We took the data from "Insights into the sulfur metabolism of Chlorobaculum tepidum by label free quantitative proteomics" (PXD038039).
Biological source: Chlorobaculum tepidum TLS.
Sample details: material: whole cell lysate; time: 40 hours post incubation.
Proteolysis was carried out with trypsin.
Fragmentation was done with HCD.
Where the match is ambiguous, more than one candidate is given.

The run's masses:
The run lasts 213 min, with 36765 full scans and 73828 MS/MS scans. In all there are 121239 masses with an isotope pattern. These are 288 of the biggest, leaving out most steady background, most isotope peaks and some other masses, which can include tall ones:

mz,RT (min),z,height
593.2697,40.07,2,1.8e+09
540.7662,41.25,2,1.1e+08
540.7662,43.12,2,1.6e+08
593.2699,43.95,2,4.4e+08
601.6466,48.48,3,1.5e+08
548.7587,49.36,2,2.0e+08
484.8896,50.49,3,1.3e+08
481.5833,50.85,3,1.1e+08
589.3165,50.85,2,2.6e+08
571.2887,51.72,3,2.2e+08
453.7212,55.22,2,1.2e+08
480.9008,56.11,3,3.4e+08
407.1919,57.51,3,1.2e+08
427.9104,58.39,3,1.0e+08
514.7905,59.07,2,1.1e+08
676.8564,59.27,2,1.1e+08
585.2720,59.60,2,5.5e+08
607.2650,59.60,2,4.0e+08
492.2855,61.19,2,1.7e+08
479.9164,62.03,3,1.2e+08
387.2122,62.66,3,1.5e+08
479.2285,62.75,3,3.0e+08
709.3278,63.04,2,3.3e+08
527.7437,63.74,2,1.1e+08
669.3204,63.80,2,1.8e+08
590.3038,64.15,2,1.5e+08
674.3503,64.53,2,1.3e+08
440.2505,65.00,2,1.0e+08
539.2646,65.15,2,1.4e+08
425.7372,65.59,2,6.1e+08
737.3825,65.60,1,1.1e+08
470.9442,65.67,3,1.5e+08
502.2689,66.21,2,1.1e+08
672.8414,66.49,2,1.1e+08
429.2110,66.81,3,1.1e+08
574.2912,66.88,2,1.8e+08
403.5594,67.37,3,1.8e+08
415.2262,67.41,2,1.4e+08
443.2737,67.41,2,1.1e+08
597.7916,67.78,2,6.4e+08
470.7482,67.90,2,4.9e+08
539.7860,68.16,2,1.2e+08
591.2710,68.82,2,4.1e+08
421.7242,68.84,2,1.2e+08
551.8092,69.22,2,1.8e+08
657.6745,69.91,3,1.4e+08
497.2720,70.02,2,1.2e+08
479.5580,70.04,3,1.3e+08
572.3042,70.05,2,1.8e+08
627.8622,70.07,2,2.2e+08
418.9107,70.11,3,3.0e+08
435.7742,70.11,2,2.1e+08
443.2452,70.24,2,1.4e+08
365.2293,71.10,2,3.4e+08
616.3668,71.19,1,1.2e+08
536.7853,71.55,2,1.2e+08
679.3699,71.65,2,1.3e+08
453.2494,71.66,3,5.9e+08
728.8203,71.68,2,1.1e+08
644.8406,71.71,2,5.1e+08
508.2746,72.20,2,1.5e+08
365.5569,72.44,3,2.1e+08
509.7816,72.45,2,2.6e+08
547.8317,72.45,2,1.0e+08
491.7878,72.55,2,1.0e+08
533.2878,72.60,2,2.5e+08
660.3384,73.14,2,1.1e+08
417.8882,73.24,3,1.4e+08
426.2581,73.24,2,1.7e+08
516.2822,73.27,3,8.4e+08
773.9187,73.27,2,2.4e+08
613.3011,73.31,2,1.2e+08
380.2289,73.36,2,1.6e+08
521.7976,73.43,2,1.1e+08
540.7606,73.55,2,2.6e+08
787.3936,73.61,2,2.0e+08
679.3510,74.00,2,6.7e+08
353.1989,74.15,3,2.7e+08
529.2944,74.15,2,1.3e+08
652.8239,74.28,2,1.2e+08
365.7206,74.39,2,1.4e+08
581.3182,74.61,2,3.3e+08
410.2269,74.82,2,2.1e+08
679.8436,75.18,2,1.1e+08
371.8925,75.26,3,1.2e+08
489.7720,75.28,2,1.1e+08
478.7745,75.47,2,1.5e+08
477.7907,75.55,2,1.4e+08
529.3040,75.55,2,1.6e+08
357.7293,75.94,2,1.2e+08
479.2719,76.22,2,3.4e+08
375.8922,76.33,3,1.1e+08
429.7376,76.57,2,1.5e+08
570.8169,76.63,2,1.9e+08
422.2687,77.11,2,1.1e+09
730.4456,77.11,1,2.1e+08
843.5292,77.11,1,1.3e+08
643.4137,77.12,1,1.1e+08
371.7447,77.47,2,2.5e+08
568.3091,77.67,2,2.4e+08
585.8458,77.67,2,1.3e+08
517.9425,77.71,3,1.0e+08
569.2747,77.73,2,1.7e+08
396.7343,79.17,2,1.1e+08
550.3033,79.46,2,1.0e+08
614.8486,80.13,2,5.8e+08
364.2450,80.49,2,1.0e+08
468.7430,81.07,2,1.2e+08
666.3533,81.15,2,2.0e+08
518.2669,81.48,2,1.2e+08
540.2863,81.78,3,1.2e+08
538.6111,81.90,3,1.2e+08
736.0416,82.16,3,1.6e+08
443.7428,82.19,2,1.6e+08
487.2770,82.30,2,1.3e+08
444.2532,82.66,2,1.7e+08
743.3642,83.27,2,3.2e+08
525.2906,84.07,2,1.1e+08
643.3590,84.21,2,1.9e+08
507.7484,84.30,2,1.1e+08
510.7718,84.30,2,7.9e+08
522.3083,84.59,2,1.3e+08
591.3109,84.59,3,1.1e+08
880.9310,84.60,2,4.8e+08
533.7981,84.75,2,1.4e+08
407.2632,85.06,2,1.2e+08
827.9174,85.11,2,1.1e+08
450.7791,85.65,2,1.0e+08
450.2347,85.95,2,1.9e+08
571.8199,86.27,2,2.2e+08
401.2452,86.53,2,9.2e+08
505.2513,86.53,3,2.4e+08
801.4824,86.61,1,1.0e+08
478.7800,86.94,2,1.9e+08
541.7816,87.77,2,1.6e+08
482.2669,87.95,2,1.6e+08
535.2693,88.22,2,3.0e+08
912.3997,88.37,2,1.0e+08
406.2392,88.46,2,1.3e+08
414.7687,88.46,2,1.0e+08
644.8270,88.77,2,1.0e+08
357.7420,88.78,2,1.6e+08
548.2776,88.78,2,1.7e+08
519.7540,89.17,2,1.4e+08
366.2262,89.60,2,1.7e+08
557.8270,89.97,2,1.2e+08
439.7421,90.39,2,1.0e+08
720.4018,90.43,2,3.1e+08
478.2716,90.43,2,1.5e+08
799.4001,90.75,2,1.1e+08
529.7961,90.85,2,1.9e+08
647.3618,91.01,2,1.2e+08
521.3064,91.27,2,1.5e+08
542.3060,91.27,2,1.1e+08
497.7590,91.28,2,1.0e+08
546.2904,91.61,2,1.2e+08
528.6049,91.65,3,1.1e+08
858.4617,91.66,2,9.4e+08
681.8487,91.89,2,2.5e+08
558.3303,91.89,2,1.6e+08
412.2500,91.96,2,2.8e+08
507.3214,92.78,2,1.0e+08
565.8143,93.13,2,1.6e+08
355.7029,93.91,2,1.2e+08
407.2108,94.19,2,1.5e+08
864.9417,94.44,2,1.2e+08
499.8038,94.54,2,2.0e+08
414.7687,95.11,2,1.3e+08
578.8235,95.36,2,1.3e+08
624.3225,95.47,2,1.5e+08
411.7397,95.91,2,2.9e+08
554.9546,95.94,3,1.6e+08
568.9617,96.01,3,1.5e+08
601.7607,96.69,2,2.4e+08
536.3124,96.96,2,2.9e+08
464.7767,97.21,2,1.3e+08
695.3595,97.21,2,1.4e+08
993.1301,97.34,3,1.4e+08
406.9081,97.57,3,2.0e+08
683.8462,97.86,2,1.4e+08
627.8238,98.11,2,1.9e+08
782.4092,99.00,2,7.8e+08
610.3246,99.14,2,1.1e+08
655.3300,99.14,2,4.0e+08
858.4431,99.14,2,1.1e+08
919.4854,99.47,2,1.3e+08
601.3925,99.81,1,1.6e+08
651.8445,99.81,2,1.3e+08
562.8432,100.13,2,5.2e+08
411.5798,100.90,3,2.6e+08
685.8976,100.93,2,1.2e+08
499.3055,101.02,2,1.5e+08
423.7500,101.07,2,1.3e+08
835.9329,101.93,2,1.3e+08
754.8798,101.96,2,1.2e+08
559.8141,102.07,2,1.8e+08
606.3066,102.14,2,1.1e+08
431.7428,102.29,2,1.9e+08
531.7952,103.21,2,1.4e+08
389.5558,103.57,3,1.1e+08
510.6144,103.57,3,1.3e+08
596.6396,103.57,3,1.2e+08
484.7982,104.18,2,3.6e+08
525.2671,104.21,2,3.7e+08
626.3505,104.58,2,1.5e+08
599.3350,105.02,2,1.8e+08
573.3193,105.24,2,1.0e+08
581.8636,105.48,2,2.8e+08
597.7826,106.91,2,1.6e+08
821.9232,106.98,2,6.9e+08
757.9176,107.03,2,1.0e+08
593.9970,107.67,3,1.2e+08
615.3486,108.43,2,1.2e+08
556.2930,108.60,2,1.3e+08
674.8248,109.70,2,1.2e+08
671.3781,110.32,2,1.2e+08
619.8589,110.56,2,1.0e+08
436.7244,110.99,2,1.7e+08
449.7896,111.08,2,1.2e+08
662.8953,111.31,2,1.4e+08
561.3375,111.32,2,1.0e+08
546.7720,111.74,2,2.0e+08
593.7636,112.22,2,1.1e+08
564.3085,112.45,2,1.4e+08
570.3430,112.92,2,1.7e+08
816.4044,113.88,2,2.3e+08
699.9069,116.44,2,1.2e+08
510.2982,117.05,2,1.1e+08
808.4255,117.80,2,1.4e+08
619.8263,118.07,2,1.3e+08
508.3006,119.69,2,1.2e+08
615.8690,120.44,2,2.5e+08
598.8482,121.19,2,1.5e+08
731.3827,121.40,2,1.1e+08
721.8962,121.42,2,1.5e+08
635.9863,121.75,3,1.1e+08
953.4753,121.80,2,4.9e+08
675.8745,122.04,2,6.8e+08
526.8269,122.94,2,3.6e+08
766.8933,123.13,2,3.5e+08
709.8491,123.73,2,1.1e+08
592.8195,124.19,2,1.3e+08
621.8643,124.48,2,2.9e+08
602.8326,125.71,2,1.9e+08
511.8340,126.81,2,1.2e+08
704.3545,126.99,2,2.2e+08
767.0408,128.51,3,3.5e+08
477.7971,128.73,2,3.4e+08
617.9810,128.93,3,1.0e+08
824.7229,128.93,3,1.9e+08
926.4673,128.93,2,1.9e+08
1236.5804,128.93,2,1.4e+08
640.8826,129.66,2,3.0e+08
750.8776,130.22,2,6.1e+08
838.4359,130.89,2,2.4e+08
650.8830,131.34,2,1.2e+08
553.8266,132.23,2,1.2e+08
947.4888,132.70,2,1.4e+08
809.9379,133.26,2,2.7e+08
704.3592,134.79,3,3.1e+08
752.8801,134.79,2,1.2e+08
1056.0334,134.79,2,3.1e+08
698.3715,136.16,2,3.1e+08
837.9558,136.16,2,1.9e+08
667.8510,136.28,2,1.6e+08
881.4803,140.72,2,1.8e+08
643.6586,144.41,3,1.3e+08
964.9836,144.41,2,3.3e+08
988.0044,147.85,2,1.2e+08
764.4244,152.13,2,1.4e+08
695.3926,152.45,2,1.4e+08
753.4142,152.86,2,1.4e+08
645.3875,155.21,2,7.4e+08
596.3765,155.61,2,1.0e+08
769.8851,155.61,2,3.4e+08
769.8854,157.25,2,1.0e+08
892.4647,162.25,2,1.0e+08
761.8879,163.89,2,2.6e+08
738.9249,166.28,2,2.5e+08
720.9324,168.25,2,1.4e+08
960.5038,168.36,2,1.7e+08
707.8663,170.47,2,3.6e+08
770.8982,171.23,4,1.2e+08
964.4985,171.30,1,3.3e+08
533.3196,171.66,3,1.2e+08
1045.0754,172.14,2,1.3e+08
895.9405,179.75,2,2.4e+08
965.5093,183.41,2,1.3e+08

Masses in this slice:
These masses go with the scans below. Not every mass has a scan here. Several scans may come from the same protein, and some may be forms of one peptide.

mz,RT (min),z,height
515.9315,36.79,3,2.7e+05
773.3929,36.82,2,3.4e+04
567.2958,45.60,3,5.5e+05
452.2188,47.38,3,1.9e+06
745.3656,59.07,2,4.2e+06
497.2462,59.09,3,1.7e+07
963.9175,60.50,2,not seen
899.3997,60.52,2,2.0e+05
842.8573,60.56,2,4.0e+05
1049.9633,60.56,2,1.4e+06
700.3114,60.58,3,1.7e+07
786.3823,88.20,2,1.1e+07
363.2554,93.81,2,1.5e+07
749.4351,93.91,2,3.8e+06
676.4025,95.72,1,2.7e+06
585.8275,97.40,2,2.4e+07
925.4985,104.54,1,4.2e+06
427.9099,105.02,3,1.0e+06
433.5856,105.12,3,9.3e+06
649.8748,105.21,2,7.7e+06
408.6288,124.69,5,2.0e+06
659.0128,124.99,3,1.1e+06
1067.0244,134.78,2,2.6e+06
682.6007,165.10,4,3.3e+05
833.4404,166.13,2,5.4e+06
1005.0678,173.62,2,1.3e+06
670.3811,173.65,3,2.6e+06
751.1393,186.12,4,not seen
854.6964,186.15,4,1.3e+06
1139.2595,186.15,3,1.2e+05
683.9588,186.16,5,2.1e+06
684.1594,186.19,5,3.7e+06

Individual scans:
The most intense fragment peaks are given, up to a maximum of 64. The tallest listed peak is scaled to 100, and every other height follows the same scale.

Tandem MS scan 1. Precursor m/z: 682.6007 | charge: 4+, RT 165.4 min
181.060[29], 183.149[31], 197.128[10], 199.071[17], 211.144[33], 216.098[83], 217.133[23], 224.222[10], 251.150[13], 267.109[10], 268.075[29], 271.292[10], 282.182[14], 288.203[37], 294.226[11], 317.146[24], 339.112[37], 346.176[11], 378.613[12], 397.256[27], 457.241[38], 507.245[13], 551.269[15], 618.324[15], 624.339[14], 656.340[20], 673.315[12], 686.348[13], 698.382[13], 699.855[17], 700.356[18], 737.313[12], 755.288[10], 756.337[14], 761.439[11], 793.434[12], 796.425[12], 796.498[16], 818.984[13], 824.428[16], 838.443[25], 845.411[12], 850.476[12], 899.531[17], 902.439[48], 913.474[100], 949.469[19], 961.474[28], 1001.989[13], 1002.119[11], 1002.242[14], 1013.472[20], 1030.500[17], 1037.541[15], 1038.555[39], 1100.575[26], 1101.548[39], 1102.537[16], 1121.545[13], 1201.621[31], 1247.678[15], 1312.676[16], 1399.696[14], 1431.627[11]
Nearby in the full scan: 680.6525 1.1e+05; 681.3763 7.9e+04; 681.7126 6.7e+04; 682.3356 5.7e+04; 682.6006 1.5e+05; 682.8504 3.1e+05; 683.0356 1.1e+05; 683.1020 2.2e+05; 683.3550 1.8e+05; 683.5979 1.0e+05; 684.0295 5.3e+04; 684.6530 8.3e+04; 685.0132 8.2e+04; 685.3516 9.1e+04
Putative peptide: SQTPISIHEFLYPLAQGM[Oxidation]DSVHLK
ID confidence: good, 90%
Close rivals: -
From: Tyrosine--tRNA ligase (tyrS, Q8KEW9)
Fragment ions:
m/z 397.256: y3
m/z 698.382: y6
m/z 845.411: y7
m/z 902.439: y8
m/z 1030.500: y9
m/z 1101.548: y10
m/z 551.269: y10^2
m/z 656.340: y12^2
m/z 216.098: b2
m/z 317.146: b3
m/z 913.474: b16^2
m/z 838.443: y8-CH4SO
m/z 1013.472: y9-NH3
m/z 507.245: y9-NH3^2
m/z 1037.541: y10-CH4SO
m/z 1247.678: y12-CH4SO
m/z 624.339: y12-CH4SO^2
m/z 199.071: b2-NH3
m/z 618.324: b11-H2O^2
m/z 1399.696: b12-NH3
m/z 699.855: b12-H2O^2
m/z 700.356: b12-NH3^2
m/z 282.182: internal PLA

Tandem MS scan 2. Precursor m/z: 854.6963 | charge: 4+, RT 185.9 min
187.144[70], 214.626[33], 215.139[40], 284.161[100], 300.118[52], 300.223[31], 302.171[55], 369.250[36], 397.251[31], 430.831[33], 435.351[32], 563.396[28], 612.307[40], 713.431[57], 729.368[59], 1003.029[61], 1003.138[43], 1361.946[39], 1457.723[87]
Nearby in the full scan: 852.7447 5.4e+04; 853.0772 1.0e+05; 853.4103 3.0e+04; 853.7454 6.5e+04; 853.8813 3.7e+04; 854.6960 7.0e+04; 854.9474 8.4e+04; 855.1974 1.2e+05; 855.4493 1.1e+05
Putative peptide: TLSIPDSLIETYWNLLVPHHSGNDKPIAER
ID confidence: tentative, 60%
Close rivals: -
From: Tyrosine--tRNA ligase (tyrS, Q8KEW9), if the peptide is right
Fragment ions:
m/z 713.431: y6
m/z 612.307: y11^2
m/z 1457.723: y13
m/z 729.368: y13^2
m/z 215.139: b2
m/z 302.171: b3
m/z 284.161: b3-H2O
m/z 187.144: a2
m/z 300.118: internal PDS

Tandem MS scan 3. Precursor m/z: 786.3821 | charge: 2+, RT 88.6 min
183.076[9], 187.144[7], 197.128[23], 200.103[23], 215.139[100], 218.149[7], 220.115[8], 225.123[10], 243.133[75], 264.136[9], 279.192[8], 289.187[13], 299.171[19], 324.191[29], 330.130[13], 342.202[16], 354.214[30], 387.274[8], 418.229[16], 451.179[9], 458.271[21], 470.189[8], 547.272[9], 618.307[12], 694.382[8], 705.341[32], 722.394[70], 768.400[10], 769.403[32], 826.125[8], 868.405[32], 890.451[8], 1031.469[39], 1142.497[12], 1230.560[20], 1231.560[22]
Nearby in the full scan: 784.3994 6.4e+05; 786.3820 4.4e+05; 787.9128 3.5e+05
Putative peptide: ELVAQYYSAEEAAK
ID confidence: firm, 99%
Close rivals: -
From: Tyrosine--tRNA ligase (tyrS, Q8KEW9)
Fragment ions:
m/z 218.149: y2
m/z 289.187: y3
m/z 418.229: y4
m/z 547.272: y5
m/z 618.307: y6
m/z 705.341: y7
m/z 868.405: y8
m/z 1031.469: y9
m/z 1230.560: y11
m/z 243.133: b2
m/z 342.202: b3
m/z 1142.497: y10-NH3
m/z 225.123: b2-H2O
m/z 324.191: b3-H2O
m/z 215.139: a2
m/z 200.103: internal AQ
m/z 299.171: internal VAQ
m/z 330.130: internal AEE
m/z 451.179: internal YSAE
m/z 1231.560: y11 13C

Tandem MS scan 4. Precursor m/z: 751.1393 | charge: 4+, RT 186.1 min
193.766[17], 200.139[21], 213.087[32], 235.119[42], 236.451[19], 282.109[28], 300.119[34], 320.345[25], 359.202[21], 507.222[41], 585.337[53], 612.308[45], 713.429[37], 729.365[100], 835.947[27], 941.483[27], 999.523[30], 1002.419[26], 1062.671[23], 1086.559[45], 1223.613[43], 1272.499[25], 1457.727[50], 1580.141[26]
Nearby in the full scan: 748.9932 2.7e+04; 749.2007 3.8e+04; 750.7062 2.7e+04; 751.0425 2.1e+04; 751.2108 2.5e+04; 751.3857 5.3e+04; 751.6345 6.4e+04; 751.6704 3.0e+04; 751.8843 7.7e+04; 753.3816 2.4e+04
Putative peptide: PDSLIETYWNLLVPHHSGNDKPIAER
ID confidence: good, 90%
Close rivals: -
From: Tyrosine--tRNA ligase (tyrS, Q8KEW9)
Fragment ions:
m/z 585.337: y5
m/z 713.429: y6
m/z 999.523: y9
m/z 1086.559: y10
m/z 1223.613: y11
m/z 612.308: y11^2
m/z 1457.727: y13
m/z 729.365: y13^2
m/z 213.087: b2
m/z 300.119: b3
m/z 282.109: b3-H2O
m/z 235.119: internal PH

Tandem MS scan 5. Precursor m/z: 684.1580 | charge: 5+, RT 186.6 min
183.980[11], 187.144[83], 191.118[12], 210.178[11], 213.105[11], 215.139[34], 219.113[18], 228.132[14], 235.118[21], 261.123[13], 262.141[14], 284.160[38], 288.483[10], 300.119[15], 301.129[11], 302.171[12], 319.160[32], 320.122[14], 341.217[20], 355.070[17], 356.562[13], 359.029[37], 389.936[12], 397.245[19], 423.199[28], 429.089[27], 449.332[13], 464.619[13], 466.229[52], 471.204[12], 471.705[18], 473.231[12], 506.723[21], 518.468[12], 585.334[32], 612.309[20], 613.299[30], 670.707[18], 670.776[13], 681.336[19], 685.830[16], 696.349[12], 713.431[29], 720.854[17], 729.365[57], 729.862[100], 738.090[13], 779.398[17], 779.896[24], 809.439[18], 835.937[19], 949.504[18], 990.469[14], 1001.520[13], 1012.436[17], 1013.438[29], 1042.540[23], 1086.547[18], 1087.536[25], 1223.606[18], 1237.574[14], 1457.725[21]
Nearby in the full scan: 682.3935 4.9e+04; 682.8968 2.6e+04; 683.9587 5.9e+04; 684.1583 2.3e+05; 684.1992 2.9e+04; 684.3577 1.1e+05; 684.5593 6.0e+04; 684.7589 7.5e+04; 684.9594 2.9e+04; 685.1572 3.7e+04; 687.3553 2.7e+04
Putative peptide: TLSIPDSLIETYWNLLVPHHSGN[Deamidated]DKPIAER
ID confidence: tentative, 40%
Close rivals: TLSIPDSLIETYWN[Deamidated]LLVPHHSGNDKPIAER [speculative, 5%]
The peaks do not settle the modification site.
From: Tyrosine--tRNA ligase (tyrS, Q8KEW9), if the peptide is right
Fragment ions (best match):
m/z 585.334: y5
m/z 713.431: y6
m/z 1087.536: y10
m/z 681.336: y12^2
m/z 729.862: y13^2
m/z 779.398: y14^2
m/z 835.937: y15^2
m/z 949.504: y17^2
m/z 1042.540: y18^2
m/z 1001.520: y26^3
m/z 215.139: b2
m/z 302.171: b3
m/z 720.854: y13-H2O^2
m/z 284.160: b3-H2O
m/z 397.245: b4-H2O
m/z 696.349: b7-H2O
m/z 809.439: b8-H2O
m/z 187.144: a2
m/z 300.119: internal PDS
m/z 341.217: internal NLL
m/z 779.896: y14^2 13C

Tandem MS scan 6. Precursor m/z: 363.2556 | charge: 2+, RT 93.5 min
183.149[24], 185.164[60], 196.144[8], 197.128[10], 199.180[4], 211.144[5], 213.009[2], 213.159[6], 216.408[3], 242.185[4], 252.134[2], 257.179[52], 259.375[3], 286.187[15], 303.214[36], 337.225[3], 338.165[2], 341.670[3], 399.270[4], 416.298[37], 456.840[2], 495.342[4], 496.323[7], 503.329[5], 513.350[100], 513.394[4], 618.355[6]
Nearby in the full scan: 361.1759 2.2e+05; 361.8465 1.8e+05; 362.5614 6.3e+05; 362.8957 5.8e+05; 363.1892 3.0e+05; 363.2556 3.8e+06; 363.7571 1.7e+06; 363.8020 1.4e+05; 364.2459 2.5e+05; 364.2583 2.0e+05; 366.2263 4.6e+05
Putative peptide: unassigned

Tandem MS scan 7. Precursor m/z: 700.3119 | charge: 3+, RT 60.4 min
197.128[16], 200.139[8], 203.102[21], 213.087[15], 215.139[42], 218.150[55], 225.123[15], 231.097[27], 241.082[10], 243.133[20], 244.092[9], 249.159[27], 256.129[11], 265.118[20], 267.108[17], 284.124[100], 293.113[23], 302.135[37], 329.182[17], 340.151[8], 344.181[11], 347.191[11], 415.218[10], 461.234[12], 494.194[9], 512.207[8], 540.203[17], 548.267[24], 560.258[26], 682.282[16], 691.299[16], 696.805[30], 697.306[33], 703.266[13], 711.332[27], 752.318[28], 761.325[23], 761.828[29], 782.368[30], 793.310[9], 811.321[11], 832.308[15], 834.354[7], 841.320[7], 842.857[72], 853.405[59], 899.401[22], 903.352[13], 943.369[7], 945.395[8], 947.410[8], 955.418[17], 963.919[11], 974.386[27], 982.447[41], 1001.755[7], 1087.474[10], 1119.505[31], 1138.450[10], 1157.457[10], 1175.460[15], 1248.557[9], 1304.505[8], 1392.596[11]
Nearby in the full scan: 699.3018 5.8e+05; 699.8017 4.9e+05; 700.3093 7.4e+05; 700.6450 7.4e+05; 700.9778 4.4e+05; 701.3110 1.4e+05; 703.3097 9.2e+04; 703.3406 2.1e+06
Putative peptide: ATELYEGSEHEAAYSNEAK
ID confidence: firm, 99%
Close rivals: -
From: Gas vesicle protein (CT1907, Q8KB82)
Fragment ions:
m/z 218.150: y2
m/z 347.191: y3
m/z 461.234: y4
m/z 548.267: y5
m/z 711.332: y6
m/z 782.368: y7
m/z 853.405: y8
m/z 982.447: y9
m/z 1119.505: y10
m/z 560.258: y10^2
m/z 1248.557: y11
m/z 1392.596: y13
m/z 696.805: y13^2
m/z 761.325: y14^2
m/z 842.857: y15^2
m/z 899.401: y16^2
m/z 963.919: y17^2
m/z 302.135: b3
m/z 415.218: b4
m/z 200.139: y2-H2O
m/z 329.182: y3-H2O
m/z 752.318: y14-H2O^2
m/z 284.124: b3-H2O
m/z 203.102: internal TE-CO
m/z 213.087: internal TE-H2O
m/z 215.139: internal EL-CO
m/z 225.123: internal EL-H2O
m/z 231.097: internal TE
m/z 243.133: internal EL
m/z 244.092: internal NE
m/z 265.118: internal YE-CO
m/z 267.108: internal EH
m/z 293.113: internal YE
m/z 344.181: internal TEL
m/z 697.306: y13^2 13C
m/z 761.828: y14^2 13C

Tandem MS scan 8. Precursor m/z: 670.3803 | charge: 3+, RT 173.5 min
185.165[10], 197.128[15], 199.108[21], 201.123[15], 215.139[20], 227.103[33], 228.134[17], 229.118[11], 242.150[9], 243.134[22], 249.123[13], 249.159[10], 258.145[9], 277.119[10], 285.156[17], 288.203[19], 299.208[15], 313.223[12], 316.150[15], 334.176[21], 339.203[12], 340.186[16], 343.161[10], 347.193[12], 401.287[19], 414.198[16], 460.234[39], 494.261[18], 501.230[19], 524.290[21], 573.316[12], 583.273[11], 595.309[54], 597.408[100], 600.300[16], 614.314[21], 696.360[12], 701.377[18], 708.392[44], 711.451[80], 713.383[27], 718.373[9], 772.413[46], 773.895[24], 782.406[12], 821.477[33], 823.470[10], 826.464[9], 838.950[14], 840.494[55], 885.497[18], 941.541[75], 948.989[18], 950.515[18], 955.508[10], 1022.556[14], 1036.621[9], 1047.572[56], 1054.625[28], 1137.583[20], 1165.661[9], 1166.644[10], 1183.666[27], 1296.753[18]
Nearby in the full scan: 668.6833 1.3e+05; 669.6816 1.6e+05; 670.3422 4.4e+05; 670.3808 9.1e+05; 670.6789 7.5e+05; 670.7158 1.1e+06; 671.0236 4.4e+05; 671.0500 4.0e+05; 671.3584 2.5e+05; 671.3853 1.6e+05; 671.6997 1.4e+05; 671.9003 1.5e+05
Putative peptide: ISDINAVIELTENPVIIR
ID confidence: firm, 99%
Close rivals: -
From: Tyrosine--tRNA ligase (tyrS, Q8KEW9)
Fragment ions:
m/z 288.203: y2
m/z 401.287: y3
m/z 597.408: y5
m/z 299.208: y5^2
m/z 711.451: y6
m/z 840.494: y7
m/z 941.541: y8
m/z 1054.625: y9
m/z 1183.666: y10
m/z 1296.753: y11
m/z 201.123: b2
m/z 316.150: b3
m/z 614.314: b6
m/z 713.383: b7
m/z 826.464: b8
m/z 955.508: b9
m/z 823.470: y7-NH3
m/z 1036.621: y9-H2O
m/z 1165.661: y10-H2O
m/z 1166.644: y10-NH3
m/z 696.360: b7-NH3
m/z 197.128: internal PV
m/z 215.139: internal LT
m/z 228.134: internal IN
m/z 229.118: internal DI
m/z 243.134: internal IE
m/z 285.156: internal NAV
m/z 343.161: internal DIN
m/z 414.198: internal DINA

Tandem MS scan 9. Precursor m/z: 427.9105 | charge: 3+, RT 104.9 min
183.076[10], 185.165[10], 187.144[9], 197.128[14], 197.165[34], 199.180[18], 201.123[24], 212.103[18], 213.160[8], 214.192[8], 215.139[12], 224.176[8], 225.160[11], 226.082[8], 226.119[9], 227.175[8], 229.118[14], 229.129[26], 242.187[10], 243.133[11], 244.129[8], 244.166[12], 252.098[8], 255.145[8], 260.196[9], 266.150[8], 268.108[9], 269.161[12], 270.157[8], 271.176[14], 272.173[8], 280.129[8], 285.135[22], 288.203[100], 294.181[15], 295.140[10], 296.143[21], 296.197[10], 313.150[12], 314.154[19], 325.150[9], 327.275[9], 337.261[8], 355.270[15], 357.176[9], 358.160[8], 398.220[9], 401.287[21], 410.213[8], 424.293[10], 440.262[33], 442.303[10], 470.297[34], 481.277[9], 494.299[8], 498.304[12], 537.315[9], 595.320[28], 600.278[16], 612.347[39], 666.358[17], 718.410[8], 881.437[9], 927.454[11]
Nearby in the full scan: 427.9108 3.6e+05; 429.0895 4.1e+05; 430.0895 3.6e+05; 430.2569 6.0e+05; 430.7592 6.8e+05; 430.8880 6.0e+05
Putative peptide: KILDEANN[Ammonia-loss]IIR
ID confidence: fair, 70%
Close rivals: -
From: Gas vesicle protein (CT1907, Q8KB82), if the peptide is right
Fragment ions:
m/z 288.203: y2
m/z 401.287: y3
m/z 498.304: y4
m/z 612.347: y5
m/z 927.454: y8
m/z 242.187: b2
m/z 355.270: b3
m/z 470.297: b4
m/z 881.437: b8
m/z 271.176: y2-NH3
m/z 481.277: y4-NH3
m/z 595.320: y5-NH3
m/z 666.358: y6-NH3
m/z 224.176: b2-H2O
m/z 225.160: b2-NH3
m/z 337.261: b3-H2O
m/z 214.192: a2
m/z 327.275: a3
m/z 442.303: a4
m/z 325.150: internal NN[Ammonia-loss]I
m/z 358.160: internal LDE

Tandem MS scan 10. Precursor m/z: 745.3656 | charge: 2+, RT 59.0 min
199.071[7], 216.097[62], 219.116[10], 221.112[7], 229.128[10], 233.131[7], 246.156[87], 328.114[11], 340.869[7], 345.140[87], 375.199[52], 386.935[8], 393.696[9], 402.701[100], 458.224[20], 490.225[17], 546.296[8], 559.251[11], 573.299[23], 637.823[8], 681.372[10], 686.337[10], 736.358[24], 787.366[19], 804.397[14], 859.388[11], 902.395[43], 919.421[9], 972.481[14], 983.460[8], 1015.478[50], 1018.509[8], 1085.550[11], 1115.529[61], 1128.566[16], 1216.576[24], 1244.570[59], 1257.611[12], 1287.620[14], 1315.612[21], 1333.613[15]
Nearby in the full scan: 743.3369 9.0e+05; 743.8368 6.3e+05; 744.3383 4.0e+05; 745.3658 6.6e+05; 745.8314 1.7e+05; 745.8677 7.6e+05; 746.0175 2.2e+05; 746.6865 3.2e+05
Putative peptide: SQEIIDSARDEAR
ID confidence: firm, 99%
Close rivals: -
From: Gas vesicle protein (CT1907, Q8KB82)
Fragment ions:
m/z 246.156: y2
m/z 375.199: y3
m/z 490.225: y4
m/z 804.397: y7
m/z 402.701: y7^2
m/z 919.421: y8
m/z 573.299: y10^2
m/z 637.823: y11^2
m/z 216.097: b2
m/z 345.140: b3
m/z 458.224: b4
m/z 686.337: b6
m/z 1115.529: b10
m/z 1244.570: b11
m/z 1315.612: b12
m/z 229.128: y2-NH3
m/z 787.366: y7-NH3
m/z 393.696: y7-H2O^2
m/z 902.395: y8-NH3
m/z 1015.478: y9-NH3
m/z 1128.566: y10-NH3
m/z 1257.611: y11-NH3
m/z 199.071: b2-NH3
m/z 328.114: b3-NH3
m/z 1216.576: a11
m/z 1287.620: a12
m/z 736.358: precursor-H2O^2

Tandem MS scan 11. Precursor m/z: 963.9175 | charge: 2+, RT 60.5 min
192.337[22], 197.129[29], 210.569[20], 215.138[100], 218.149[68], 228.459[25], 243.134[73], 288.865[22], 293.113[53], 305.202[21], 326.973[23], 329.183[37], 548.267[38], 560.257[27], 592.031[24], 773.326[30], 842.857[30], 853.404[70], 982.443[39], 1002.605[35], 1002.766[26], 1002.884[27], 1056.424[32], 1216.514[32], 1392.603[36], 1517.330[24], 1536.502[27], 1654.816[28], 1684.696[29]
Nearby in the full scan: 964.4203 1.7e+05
Against scan 7, this peptide measures about 172.09 Da lighter. Shared peaks include scan 7's y2, y5, y8, y9, y10^2, y13 and y15^2.
Putative peptide: ELYEGSEHEAAYSNEAK
ID confidence: firm, 99%
Close rivals: -
From: Gas vesicle protein (CT1907, Q8KB82)
Fragment ions:
m/z 218.149: y2
m/z 548.267: y5
m/z 853.404: y8
m/z 982.443: y9
m/z 560.257: y10^2
m/z 1392.603: y13
m/z 1684.696: y15
m/z 842.857: y15^2
m/z 243.134: b2
m/z 1216.514: b11
m/z 329.183: y3-H2O
m/z 1056.424: b9-H2O
m/z 215.138: a2
m/z 293.113: internal YE

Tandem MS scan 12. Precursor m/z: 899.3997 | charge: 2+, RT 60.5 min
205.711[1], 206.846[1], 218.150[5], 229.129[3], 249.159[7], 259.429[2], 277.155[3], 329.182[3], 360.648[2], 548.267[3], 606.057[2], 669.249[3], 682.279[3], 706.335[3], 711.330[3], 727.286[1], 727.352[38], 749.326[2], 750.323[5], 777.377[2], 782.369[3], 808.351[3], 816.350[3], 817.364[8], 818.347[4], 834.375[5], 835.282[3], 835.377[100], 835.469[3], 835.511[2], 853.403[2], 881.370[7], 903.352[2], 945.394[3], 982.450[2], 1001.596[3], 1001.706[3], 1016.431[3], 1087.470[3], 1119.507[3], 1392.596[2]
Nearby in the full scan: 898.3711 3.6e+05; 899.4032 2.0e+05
Against scan 11, this peptide measures about 129.04 Da lighter. Shared peaks include scan 11's y2, y5, y8, y9 and y13. Shifted by that mass: that scan's b11 to 1087.470 (b10 here).
Putative peptide: LYEGSEHEAAYSNEAK
ID confidence: firm, 99%
Close rivals: -
From: Gas vesicle protein (CT1907, Q8KB82)
Fragment ions:
m/z 218.150: y2
m/z 548.267: y5
m/z 711.330: y6
m/z 782.369: y7
m/z 853.403: y8
m/z 982.450: y9
m/z 1119.507: y10
m/z 1392.596: y13
m/z 277.155: b2
m/z 816.350: b7
m/z 945.394: b8
m/z 1016.431: b9
m/z 1087.470: b10
m/z 329.182: y3-H2O
m/z 249.159: a2

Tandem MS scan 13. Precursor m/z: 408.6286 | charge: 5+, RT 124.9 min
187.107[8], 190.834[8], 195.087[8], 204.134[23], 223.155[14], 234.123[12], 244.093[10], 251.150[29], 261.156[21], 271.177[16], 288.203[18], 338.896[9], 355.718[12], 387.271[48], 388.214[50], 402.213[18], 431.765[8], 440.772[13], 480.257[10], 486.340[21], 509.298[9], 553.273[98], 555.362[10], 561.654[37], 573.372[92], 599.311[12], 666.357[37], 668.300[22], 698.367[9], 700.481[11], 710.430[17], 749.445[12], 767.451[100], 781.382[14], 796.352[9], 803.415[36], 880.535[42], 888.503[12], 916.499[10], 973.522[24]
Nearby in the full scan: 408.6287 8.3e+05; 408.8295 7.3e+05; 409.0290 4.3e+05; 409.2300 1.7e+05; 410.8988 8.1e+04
Putative peptide: LGADPSRPDLHLGHSVVLR
ID confidence: firm, 99%
Close rivals: -
From: Tyrosine--tRNA ligase (tyrS, Q8KEW9)
Fragment ions:
m/z 288.203: y2
m/z 387.271: y3
m/z 486.340: y4
m/z 573.372: y5
m/z 710.430: y6
m/z 355.718: y6^2
m/z 767.451: y7
m/z 880.535: y8
m/z 440.772: y8^2
m/z 509.298: y9^2
m/z 561.654: y15^3
m/z 271.177: y2-NH3
m/z 555.362: y5-H2O
m/z 749.445: y7-H2O
m/z 431.765: y8-H2O^2
m/z 187.107: internal SV
m/z 195.087: internal GH
m/z 223.155: internal LH-CO
m/z 244.093: internal GAD
m/z 251.150: internal LH
m/z 553.273: internal PSRPD
m/z 666.357: internal PSRPDL

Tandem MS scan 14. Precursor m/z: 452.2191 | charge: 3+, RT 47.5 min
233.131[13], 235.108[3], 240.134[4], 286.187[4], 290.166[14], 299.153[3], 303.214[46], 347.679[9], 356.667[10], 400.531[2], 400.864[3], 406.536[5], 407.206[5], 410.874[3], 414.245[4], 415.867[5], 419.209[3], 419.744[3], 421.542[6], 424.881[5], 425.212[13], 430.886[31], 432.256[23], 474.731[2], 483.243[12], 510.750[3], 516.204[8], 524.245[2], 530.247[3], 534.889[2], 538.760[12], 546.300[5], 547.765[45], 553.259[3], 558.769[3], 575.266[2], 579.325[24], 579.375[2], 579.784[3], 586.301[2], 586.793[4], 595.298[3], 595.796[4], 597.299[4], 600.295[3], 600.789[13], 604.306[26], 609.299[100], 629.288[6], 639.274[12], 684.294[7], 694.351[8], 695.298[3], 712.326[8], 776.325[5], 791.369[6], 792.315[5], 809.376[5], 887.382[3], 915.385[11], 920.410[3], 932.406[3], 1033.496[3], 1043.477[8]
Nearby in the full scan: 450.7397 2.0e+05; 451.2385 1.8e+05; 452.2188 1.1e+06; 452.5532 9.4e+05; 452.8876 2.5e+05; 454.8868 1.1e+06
Putative peptide: M[Oxidation]LERDDFEKR
ID confidence: firm, 99%
Close rivals: -
From: Tyrosine--tRNA ligase (tyrS, Q8KEW9)
Fragment ions:
m/z 303.214: y2
m/z 432.256: y3
m/z 579.325: y4
m/z 290.166: y4^2
m/z 694.351: y5
m/z 347.679: y5^2
m/z 809.376: y6
m/z 483.243: y7^2
m/z 547.765: y8^2
m/z 604.306: y9^2
m/z 776.325: b6
m/z 286.187: y2-NH3
m/z 414.245: y3-H2O
m/z 791.369: y6-H2O
m/z 474.731: y7-NH3^2
m/z 538.760: y8-H2O^2
m/z 595.298: y9-H2O^2
m/z 595.796: y9-NH3^2
m/z 597.299: b5-CH4SO
m/z 712.326: b6-CH4SO
m/z 233.131: a2
m/z 430.886: precursor-CH4SO^3
m/z 516.204: internal ERDD

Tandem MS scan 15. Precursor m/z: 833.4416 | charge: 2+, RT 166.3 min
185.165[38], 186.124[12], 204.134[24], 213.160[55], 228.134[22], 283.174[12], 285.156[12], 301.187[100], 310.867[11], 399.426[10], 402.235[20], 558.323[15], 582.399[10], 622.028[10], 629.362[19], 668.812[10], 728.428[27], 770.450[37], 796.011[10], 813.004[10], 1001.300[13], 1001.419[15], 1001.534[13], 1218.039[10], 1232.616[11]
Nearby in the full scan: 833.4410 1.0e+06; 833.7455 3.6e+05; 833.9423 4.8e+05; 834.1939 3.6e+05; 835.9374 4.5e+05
Putative peptide: unknown

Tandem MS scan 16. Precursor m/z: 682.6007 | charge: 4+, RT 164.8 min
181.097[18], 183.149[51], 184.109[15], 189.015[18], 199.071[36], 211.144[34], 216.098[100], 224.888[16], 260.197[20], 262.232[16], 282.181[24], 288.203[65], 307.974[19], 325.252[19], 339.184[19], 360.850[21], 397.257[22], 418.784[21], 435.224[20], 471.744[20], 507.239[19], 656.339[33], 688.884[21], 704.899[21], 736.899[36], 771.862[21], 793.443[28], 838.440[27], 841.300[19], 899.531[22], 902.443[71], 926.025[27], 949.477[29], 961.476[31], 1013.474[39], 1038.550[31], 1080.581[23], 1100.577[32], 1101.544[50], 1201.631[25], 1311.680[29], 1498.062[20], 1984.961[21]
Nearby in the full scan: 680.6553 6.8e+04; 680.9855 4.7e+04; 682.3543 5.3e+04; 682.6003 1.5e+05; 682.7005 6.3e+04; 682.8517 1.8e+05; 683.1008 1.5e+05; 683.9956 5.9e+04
Same precursor as scan 1. Shared peaks include scan 1's b2, y3, y8, y10 and y12^2.
Putative peptide: SQTPISIHEFLYPLAQGM[Oxidation]DSVHLK
ID confidence: good, 90%
Close rivals: -
From: Tyrosine--tRNA ligase (tyrS, Q8KEW9)
Fragment ions:
m/z 260.197: y2
m/z 397.257: y3
m/z 902.443: y8
m/z 1101.544: y10
m/z 1311.680: y12
m/z 656.339: y12^2
m/z 216.098: b2
m/z 838.440: y8-CH4SO
m/z 1013.474: y9-NH3
m/z 507.239: y9-NH3^2
m/z 199.071: b2-NH3
m/z 282.181: internal PLA

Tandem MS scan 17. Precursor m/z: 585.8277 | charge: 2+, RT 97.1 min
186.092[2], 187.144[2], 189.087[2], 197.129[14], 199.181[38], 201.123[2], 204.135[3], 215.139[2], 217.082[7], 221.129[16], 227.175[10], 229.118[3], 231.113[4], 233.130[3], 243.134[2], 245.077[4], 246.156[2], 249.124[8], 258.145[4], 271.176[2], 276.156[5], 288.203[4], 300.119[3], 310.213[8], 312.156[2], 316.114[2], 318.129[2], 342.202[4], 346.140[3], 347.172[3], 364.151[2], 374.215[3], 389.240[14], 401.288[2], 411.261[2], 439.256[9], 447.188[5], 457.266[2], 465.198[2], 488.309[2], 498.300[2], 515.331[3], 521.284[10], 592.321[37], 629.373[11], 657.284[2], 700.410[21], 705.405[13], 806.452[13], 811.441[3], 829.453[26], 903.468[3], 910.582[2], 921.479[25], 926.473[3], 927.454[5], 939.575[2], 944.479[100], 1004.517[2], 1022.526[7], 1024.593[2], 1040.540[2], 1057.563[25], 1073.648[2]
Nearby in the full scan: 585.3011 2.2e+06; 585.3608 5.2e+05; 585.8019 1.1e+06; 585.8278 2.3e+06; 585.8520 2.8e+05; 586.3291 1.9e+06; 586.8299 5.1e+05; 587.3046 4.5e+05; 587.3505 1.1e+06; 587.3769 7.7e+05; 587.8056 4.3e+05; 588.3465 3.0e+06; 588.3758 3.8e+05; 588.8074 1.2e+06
Putative peptide: ILDEANNIIR
ID confidence: firm, 99%
Close rivals: -
From: Gas vesicle protein (CT1907, Q8KB82)
Fragment ions:
m/z 288.203: y2
m/z 401.288: y3
m/z 515.331: y4
m/z 629.373: y5
m/z 700.410: y6
m/z 829.453: y7
m/z 944.479: y8
m/z 1057.563: y9
m/z 227.175: b2
m/z 342.202: b3
m/z 271.176: y2-NH3
m/z 498.300: y4-NH3
m/z 811.441: y7-H2O
m/z 926.473: y8-H2O
m/z 927.454: y8-NH3
m/z 1040.540: y9-NH3
m/z 199.181: a2
m/z 201.123: internal LD-CO
m/z 217.082: internal DE-CO
m/z 229.118: internal LD
m/z 245.077: internal DE
m/z 316.114: internal DEA
Likely co-fragmented peptide: FTDTIAFQAR, 2+, precursor 585.30. Ions: y2 246.156, b2 249.124, b3 364.151, y3 374.215, b4 465.198, y4 521.284, y5 592.321, y6 705.405, y7 806.452, y8 921.479, y9 1022.526

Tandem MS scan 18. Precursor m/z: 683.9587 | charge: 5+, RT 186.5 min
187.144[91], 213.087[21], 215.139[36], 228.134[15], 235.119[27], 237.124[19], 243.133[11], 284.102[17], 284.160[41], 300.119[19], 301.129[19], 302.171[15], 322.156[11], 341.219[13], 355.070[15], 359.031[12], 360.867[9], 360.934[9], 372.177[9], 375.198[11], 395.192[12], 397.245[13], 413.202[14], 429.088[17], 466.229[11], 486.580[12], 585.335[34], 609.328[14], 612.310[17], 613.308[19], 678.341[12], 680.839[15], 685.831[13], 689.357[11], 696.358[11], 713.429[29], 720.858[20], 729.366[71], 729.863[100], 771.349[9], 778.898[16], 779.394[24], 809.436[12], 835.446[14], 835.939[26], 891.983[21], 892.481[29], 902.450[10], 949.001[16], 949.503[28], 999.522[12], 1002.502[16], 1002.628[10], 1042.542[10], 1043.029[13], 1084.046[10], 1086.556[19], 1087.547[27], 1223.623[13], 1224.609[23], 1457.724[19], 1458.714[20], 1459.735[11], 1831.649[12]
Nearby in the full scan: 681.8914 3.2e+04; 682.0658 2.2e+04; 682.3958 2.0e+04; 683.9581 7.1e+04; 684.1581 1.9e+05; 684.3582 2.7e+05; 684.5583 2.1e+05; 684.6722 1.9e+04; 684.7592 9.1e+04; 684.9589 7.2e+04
Against scan 4, the neutral mass is about 414.23 Da heavier. Recurring here: that scan's y5, y6, y9, y10, y11, y11^2, y13 and y13^2.
Putative peptide: TLSIPDSLIETYWNLLVPHHSGNDKPIAER
ID confidence: good, 90%
Close rivals: -
From: Tyrosine--tRNA ligase (tyrS, Q8KEW9)
Fragment ions:
m/z 375.198: y3
m/z 585.335: y5
m/z 713.429: y6
m/z 999.522: y9
m/z 1086.556: y10
m/z 1223.623: y11
m/z 612.310: y11^2
m/z 680.839: y12^2
m/z 1457.724: y13
m/z 729.366: y13^2
m/z 486.580: y13^3
m/z 778.898: y14^2
m/z 835.446: y15^2
m/z 891.983: y16^2
m/z 949.001: y17^2
m/z 215.139: b2
m/z 302.171: b3
m/z 720.858: y13-NH3^2
m/z 284.160: b3-H2O
m/z 397.245: b4-H2O
m/z 609.328: b6-H2O
m/z 696.358: b7-H2O
m/z 809.436: b8-H2O
m/z 187.144: a2
m/z 213.087: internal PD
m/z 228.134: internal NL
m/z 235.119: internal PH
m/z 243.133: internal IE
m/z 300.119: internal PDS
m/z 301.129: internal WN
m/z 341.219: internal NLL
m/z 372.177: internal PHH
m/z 413.202: internal SIPD
m/z 729.863: y13^2 13C
m/z 779.394: y14^2 13C
m/z 892.481: y16^2 13C
m/z 949.503: y17^2 13C

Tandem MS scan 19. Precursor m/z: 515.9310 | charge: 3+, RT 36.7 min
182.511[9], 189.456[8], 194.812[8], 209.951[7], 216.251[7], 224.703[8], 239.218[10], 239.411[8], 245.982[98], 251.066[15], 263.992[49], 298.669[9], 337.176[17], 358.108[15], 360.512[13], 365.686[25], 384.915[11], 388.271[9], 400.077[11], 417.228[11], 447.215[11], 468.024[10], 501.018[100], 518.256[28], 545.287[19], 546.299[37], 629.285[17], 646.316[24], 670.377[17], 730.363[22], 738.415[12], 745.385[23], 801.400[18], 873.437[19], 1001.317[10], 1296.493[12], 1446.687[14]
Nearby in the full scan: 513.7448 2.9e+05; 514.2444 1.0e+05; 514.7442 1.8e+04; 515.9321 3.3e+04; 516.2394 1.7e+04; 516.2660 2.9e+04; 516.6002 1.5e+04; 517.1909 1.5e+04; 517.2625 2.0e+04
Putative peptide: RM[Oxidation]IQQGAVQAGNEK
ID confidence: firm, 99%
Close rivals: -
From: Tyrosine--tRNA ligase (tyrS, Q8KEW9)
Fragment ions:
m/z 447.215: y4
m/z 518.256: y5
m/z 646.316: y6
m/z 745.385: y7
m/z 873.437: y9
m/z 417.228: b3
m/z 545.287: b4
m/z 337.176: b5^2
m/z 730.363: b6
m/z 365.686: b6^2
m/z 801.400: b7
m/z 629.285: y6-NH3

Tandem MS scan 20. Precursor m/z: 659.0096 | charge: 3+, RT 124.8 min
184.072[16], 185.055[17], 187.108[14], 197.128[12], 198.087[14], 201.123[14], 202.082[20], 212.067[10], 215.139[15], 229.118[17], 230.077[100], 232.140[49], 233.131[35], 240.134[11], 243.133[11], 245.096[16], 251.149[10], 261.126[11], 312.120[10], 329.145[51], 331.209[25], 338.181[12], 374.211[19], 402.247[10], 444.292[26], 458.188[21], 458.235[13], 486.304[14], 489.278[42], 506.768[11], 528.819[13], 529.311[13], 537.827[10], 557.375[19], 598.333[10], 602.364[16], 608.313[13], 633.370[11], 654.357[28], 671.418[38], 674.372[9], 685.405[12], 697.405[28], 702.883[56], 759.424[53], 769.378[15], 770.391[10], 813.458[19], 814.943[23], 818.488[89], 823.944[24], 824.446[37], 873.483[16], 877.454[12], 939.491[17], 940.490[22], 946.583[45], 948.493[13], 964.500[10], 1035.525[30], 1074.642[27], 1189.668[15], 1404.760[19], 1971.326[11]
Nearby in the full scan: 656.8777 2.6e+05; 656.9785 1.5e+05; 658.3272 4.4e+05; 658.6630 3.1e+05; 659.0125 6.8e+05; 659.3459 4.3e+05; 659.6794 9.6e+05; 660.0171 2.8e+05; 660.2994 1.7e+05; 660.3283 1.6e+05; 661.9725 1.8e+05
Putative peptide: NDVELGGTDQKFNLLVGR
ID confidence: good, 90%
Close rivals: -
From: Tyrosine--tRNA ligase (tyrS, Q8KEW9)
Fragment ions:
m/z 232.140: y2
m/z 331.209: y3
m/z 444.292: y4
m/z 557.375: y5
m/z 671.418: y6
m/z 818.488: y7
m/z 946.583: y8
m/z 1074.642: y9
m/z 537.827: y9^2
m/z 1189.668: y10
m/z 674.372: y12^2
m/z 1404.760: y13
m/z 702.883: y13^2
m/z 759.424: y14^2
m/z 823.944: y15^2
m/z 873.483: y16^2
m/z 230.077: b2
m/z 329.145: b3
m/z 458.188: b4
m/z 529.311: y9-NH3^2
m/z 814.943: y15-H2O^2
m/z 212.067: b2-H2O
m/z 312.120: b3-NH3
m/z 202.082: a2
m/z 215.139: internal EL-CO
m/z 229.118: internal VE
m/z 243.133: internal EL
m/z 824.446: y15^2 13C
Likely co-fragmented peptide: VTHLFVPM[Oxidation]ASGAM[Oxidation]ISGIGR, 3+, precursor 659.34. Ions: b2 201.123, b3 338.181, y4 402.247, y5 489.278, b5 598.333, y6 602.364, b6 697.405, y9 877.454, y11 1035.525

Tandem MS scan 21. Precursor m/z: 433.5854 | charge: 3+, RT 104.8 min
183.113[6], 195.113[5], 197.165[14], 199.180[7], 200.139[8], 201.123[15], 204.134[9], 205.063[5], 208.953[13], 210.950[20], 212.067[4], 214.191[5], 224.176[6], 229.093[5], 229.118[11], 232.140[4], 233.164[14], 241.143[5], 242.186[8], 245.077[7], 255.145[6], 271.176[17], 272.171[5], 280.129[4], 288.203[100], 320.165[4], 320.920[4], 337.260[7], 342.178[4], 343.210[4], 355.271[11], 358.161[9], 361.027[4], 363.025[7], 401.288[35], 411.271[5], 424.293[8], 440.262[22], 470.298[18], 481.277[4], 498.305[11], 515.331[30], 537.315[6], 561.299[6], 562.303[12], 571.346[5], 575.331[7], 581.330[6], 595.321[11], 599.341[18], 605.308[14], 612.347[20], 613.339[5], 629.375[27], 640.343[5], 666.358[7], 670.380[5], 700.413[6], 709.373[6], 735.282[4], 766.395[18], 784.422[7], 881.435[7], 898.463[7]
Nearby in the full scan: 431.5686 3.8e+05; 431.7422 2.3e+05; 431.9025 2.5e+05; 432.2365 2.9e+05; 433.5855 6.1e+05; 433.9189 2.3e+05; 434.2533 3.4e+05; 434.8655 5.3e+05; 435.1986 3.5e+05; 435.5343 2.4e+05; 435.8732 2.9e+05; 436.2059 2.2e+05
Against scan 17, the neutral mass is about 128.09 Da heavier. Shared peaks include that scan's y2, y3, y4, y5 and y6. Moved by the same mass: that scan's b2 to 355.271 (b3 here), b3 to 470.298 (b4 here).
Putative peptide: KILDEANNIIR
ID confidence: firm, 99%
Close rivals: -
From: Gas vesicle protein (CT1907, Q8KB82)
Fragment ions:
m/z 288.203: y2
m/z 401.288: y3
m/z 515.331: y4
m/z 629.375: y5
m/z 700.413: y6
m/z 242.186: b2
m/z 355.271: b3
m/z 470.298: b4
m/z 599.341: b5
m/z 670.380: b6
m/z 784.422: b7
m/z 898.463: b8
m/z 271.176: y2-NH3
m/z 498.305: y4-NH3
m/z 612.347: y5-NH3
m/z 224.176: b2-H2O
m/z 337.260: b3-H2O
m/z 581.330: b5-H2O
m/z 881.435: b8-NH3
m/z 214.191: a2
m/z 571.346: a5
m/z 201.123: internal LD-CO
m/z 229.093: internal NN
m/z 229.118: internal LD
m/z 245.077: internal DE
m/z 342.178: internal NNI
m/z 358.161: internal LDE

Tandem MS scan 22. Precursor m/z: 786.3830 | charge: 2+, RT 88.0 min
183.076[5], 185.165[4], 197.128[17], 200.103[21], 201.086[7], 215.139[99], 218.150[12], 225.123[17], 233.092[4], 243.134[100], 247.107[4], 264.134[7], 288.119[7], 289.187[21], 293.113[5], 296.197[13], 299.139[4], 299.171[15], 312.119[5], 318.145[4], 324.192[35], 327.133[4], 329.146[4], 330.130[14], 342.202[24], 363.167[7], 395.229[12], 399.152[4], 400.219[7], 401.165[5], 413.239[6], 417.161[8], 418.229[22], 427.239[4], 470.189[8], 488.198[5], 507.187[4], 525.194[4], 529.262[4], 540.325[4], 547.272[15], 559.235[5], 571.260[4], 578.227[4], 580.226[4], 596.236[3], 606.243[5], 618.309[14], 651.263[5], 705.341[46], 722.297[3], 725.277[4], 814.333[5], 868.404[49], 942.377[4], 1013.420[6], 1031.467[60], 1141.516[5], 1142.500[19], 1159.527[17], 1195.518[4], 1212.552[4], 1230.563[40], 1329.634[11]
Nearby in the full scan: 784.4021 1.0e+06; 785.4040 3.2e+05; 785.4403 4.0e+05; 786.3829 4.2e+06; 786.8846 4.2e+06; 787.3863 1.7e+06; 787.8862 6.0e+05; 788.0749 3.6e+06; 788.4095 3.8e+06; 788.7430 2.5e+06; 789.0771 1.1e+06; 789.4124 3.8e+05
The same precursor as scan 3. The peaks in common include scan 3's y3, y4, y5, y6, y7, y8, y9 and y11.
Putative peptide: ELVAQYYSAEEAAK
ID confidence: firm, 99%
Close rivals: -
From: Tyrosine--tRNA ligase (tyrS, Q8KEW9)
Fragment ions:
m/z 218.150: y2
m/z 289.187: y3
m/z 418.229: y4
m/z 547.272: y5
m/z 618.309: y6
m/z 705.341: y7
m/z 868.404: y8
m/z 1031.467: y9
m/z 1159.527: y10
m/z 1230.563: y11
m/z 1329.634: y12
m/z 243.134: b2
m/z 342.202: b3
m/z 413.239: b4
m/z 400.219: y4-H2O
m/z 529.262: y5-H2O
m/z 1141.516: y10-H2O
m/z 1142.500: y10-NH3
m/z 571.260: y10-H2O^2
m/z 1212.552: y11-H2O
m/z 225.123: b2-H2O
m/z 324.192: b3-H2O
m/z 395.229: b4-H2O
m/z 215.139: a2
m/z 183.076: internal AE-H2O
m/z 200.103: internal AQ
m/z 201.086: internal AE
m/z 288.119: internal SAE
m/z 299.139: internal YY-CO
m/z 299.171: internal VAQ
m/z 312.119: internal AEE-H2O
m/z 327.133: internal YY
m/z 330.130: internal AEE
m/z 363.167: internal AQY
m/z 401.165: internal AEEA
m/z 417.161: internal SAEE

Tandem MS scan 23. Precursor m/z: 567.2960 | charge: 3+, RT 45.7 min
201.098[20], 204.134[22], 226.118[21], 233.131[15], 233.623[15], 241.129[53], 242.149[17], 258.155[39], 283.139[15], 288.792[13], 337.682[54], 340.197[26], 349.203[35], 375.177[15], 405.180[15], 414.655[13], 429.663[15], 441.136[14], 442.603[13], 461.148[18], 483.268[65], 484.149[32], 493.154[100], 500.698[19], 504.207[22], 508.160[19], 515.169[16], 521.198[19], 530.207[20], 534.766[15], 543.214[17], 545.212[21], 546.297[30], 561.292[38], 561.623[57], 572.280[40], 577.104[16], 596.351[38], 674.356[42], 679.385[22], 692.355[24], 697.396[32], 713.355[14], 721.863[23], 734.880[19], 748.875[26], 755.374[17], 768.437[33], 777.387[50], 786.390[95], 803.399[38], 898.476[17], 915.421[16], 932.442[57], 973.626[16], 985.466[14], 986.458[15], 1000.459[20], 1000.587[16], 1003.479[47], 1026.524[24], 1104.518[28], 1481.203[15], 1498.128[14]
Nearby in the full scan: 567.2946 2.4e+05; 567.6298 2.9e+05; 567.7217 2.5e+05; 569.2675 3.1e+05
Putative peptide: TRPQLTAEEARENGK
ID confidence: firm, 99%
Close rivals: -
From: Tyrosine--tRNA ligase (tyrS, Q8KEW9)
Fragment ions:
m/z 204.134: y2
m/z 674.356: y6
m/z 337.682: y6^2
m/z 803.399: y7
m/z 932.442: y8
m/z 1003.479: y9
m/z 1104.518: y10
m/z 721.863: y13^2
m/z 258.155: b2
m/z 483.268: b4
m/z 596.351: b5
m/z 697.396: b6
m/z 349.203: b6^2
m/z 768.437: b7
m/z 1026.524: b9
m/z 748.875: b13^2
m/z 777.387: b14^2
m/z 915.421: y8-NH3
m/z 985.466: y9-H2O
m/z 986.458: y9-NH3
m/z 713.355: y13-NH3^2
m/z 241.129: b2-NH3
m/z 233.131: b4-H2O^2
m/z 233.623: b4-NH3^2
m/z 679.385: b6-H2O
m/z 340.197: b6-H2O^2
m/z 561.292: precursor-H2O^3
m/z 561.623: precursor-NH3^3
m/z 226.118: internal PQ
m/z 242.149: internal QL

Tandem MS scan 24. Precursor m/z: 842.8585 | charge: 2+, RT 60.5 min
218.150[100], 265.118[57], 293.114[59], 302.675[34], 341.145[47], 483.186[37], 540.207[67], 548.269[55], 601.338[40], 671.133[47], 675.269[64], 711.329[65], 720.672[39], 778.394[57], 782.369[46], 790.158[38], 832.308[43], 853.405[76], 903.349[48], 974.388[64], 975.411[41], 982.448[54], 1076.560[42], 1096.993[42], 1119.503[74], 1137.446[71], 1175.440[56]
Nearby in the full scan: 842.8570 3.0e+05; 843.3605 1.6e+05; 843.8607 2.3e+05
Relative to scan 12, the neutral mass is about 113.08 Da lighter. Shared peaks include scan 12's y2, y5, y6, y7, y8, y9 and y10. Moved by the same mass: scan 12's b8 to 832.308 (b7 here), b9 to 903.349 (b8 here), b10 to 974.388 (b9 here).
Putative peptide: YEGSEHEAAYSNEAK
ID confidence: firm, 99%
Close rivals: -
From: Gas vesicle protein (CT1907, Q8KB82)
Fragment ions:
m/z 218.150: y2
m/z 548.269: y5
m/z 711.329: y6
m/z 782.369: y7
m/z 853.405: y8
m/z 982.448: y9
m/z 1119.503: y10
m/z 293.114: b2
m/z 832.308: b7
m/z 903.349: b8
m/z 974.388: b9
m/z 1137.446: b10
m/z 265.118: a2
m/z 483.186: internal SEHE

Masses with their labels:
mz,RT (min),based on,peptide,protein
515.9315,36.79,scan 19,RM[Oxidation]IQQGAVQAGNEK,tyrS
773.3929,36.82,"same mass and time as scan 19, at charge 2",RM[Oxidation]IQQGAVQAGNEK,tyrS
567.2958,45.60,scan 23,TRPQLTAEEARENGK,tyrS
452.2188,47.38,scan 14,M[Oxidation]LERDDFEKR,tyrS
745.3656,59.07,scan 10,SQEIIDSARDEAR,Gas vesicle protein (Q8KB82)
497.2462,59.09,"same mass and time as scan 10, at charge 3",SQEIIDSARDEAR,Gas vesicle protein (Q8KB82)
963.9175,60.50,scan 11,ELYEGSEHEAAYSNEAK,Gas vesicle protein (Q8KB82)
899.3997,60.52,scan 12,LYEGSEHEAAYSNEAK,Gas vesicle protein (Q8KB82)
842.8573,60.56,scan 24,YEGSEHEAAYSNEAK,Gas vesicle protein (Q8KB82)
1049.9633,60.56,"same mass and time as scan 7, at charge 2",ATELYEGSEHEAAYSNEAK,Gas vesicle protein (Q8KB82)
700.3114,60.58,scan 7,ATELYEGSEHEAAYSNEAK,Gas vesicle protein (Q8KB82)
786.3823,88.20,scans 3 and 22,ELVAQYYSAEEAAK,tyrS
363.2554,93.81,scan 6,unlabelled,-
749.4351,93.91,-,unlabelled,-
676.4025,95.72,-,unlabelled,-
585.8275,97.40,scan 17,ILDEANNIIR,Gas vesicle protein (Q8KB82)
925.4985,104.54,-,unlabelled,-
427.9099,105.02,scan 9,KILDEANN[Ammonia-loss]IIR (uncertain),"Gas vesicle protein (Q8KB82), if the peptide is right"
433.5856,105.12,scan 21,KILDEANNIIR,Gas vesicle protein (Q8KB82)
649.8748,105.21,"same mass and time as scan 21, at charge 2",KILDEANNIIR,Gas vesicle protein (Q8KB82)
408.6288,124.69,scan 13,LGADPSRPDLHLGHSVVLR,tyrS
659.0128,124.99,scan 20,NDVELGGTDQKFNLLVGR,tyrS
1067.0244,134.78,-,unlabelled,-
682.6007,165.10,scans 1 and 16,SQTPISIHEFLYPLAQGM[Oxidation]DSVHLK,tyrS
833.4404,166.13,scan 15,unlabelled,-
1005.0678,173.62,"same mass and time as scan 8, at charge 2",ISDINAVIELTENPVIIR,tyrS
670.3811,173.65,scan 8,ISDINAVIELTENPVIIR,tyrS
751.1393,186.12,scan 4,PDSLIETYWNLLVPHHSGNDKPIAER,tyrS
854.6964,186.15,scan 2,TLSIPDSLIETYWNLLVPHHSGNDKPIAER (uncertain),"tyrS, if the peptide is right"
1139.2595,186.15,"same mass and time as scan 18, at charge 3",TLSIPDSLIETYWNLLVPHHSGNDKPIAER,tyrS
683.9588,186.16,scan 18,TLSIPDSLIETYWNLLVPHHSGNDKPIAER,tyrS
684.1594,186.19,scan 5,TLSIPDSLIETYWNLLVPHHSGN[Deamidated]DKPIAER (only a guess),"tyrS, if the peptide is right"

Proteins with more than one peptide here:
- Scans 1, 3, 4, 8, 13, 14, 16, 18, 19, 20, 22 and 23: 10 peptides of Tyrosine--tRNA ligase (tyrS, Q8KEW9). These scans cover residues 44-62, 94-108, 152-161, 164-205, 254-283, 298-311 and 359-390 of its 406 residues. Scans 2 and 5 may belong here too.
- Scans 7, 10, 11, 12, 17, 21 and 24: 7 peptides of Gas vesicle protein (CT1907, Q8KB82). These scans cover residues 52-70 and 73-96 of its 108 residues. Scan 9 may belong here too.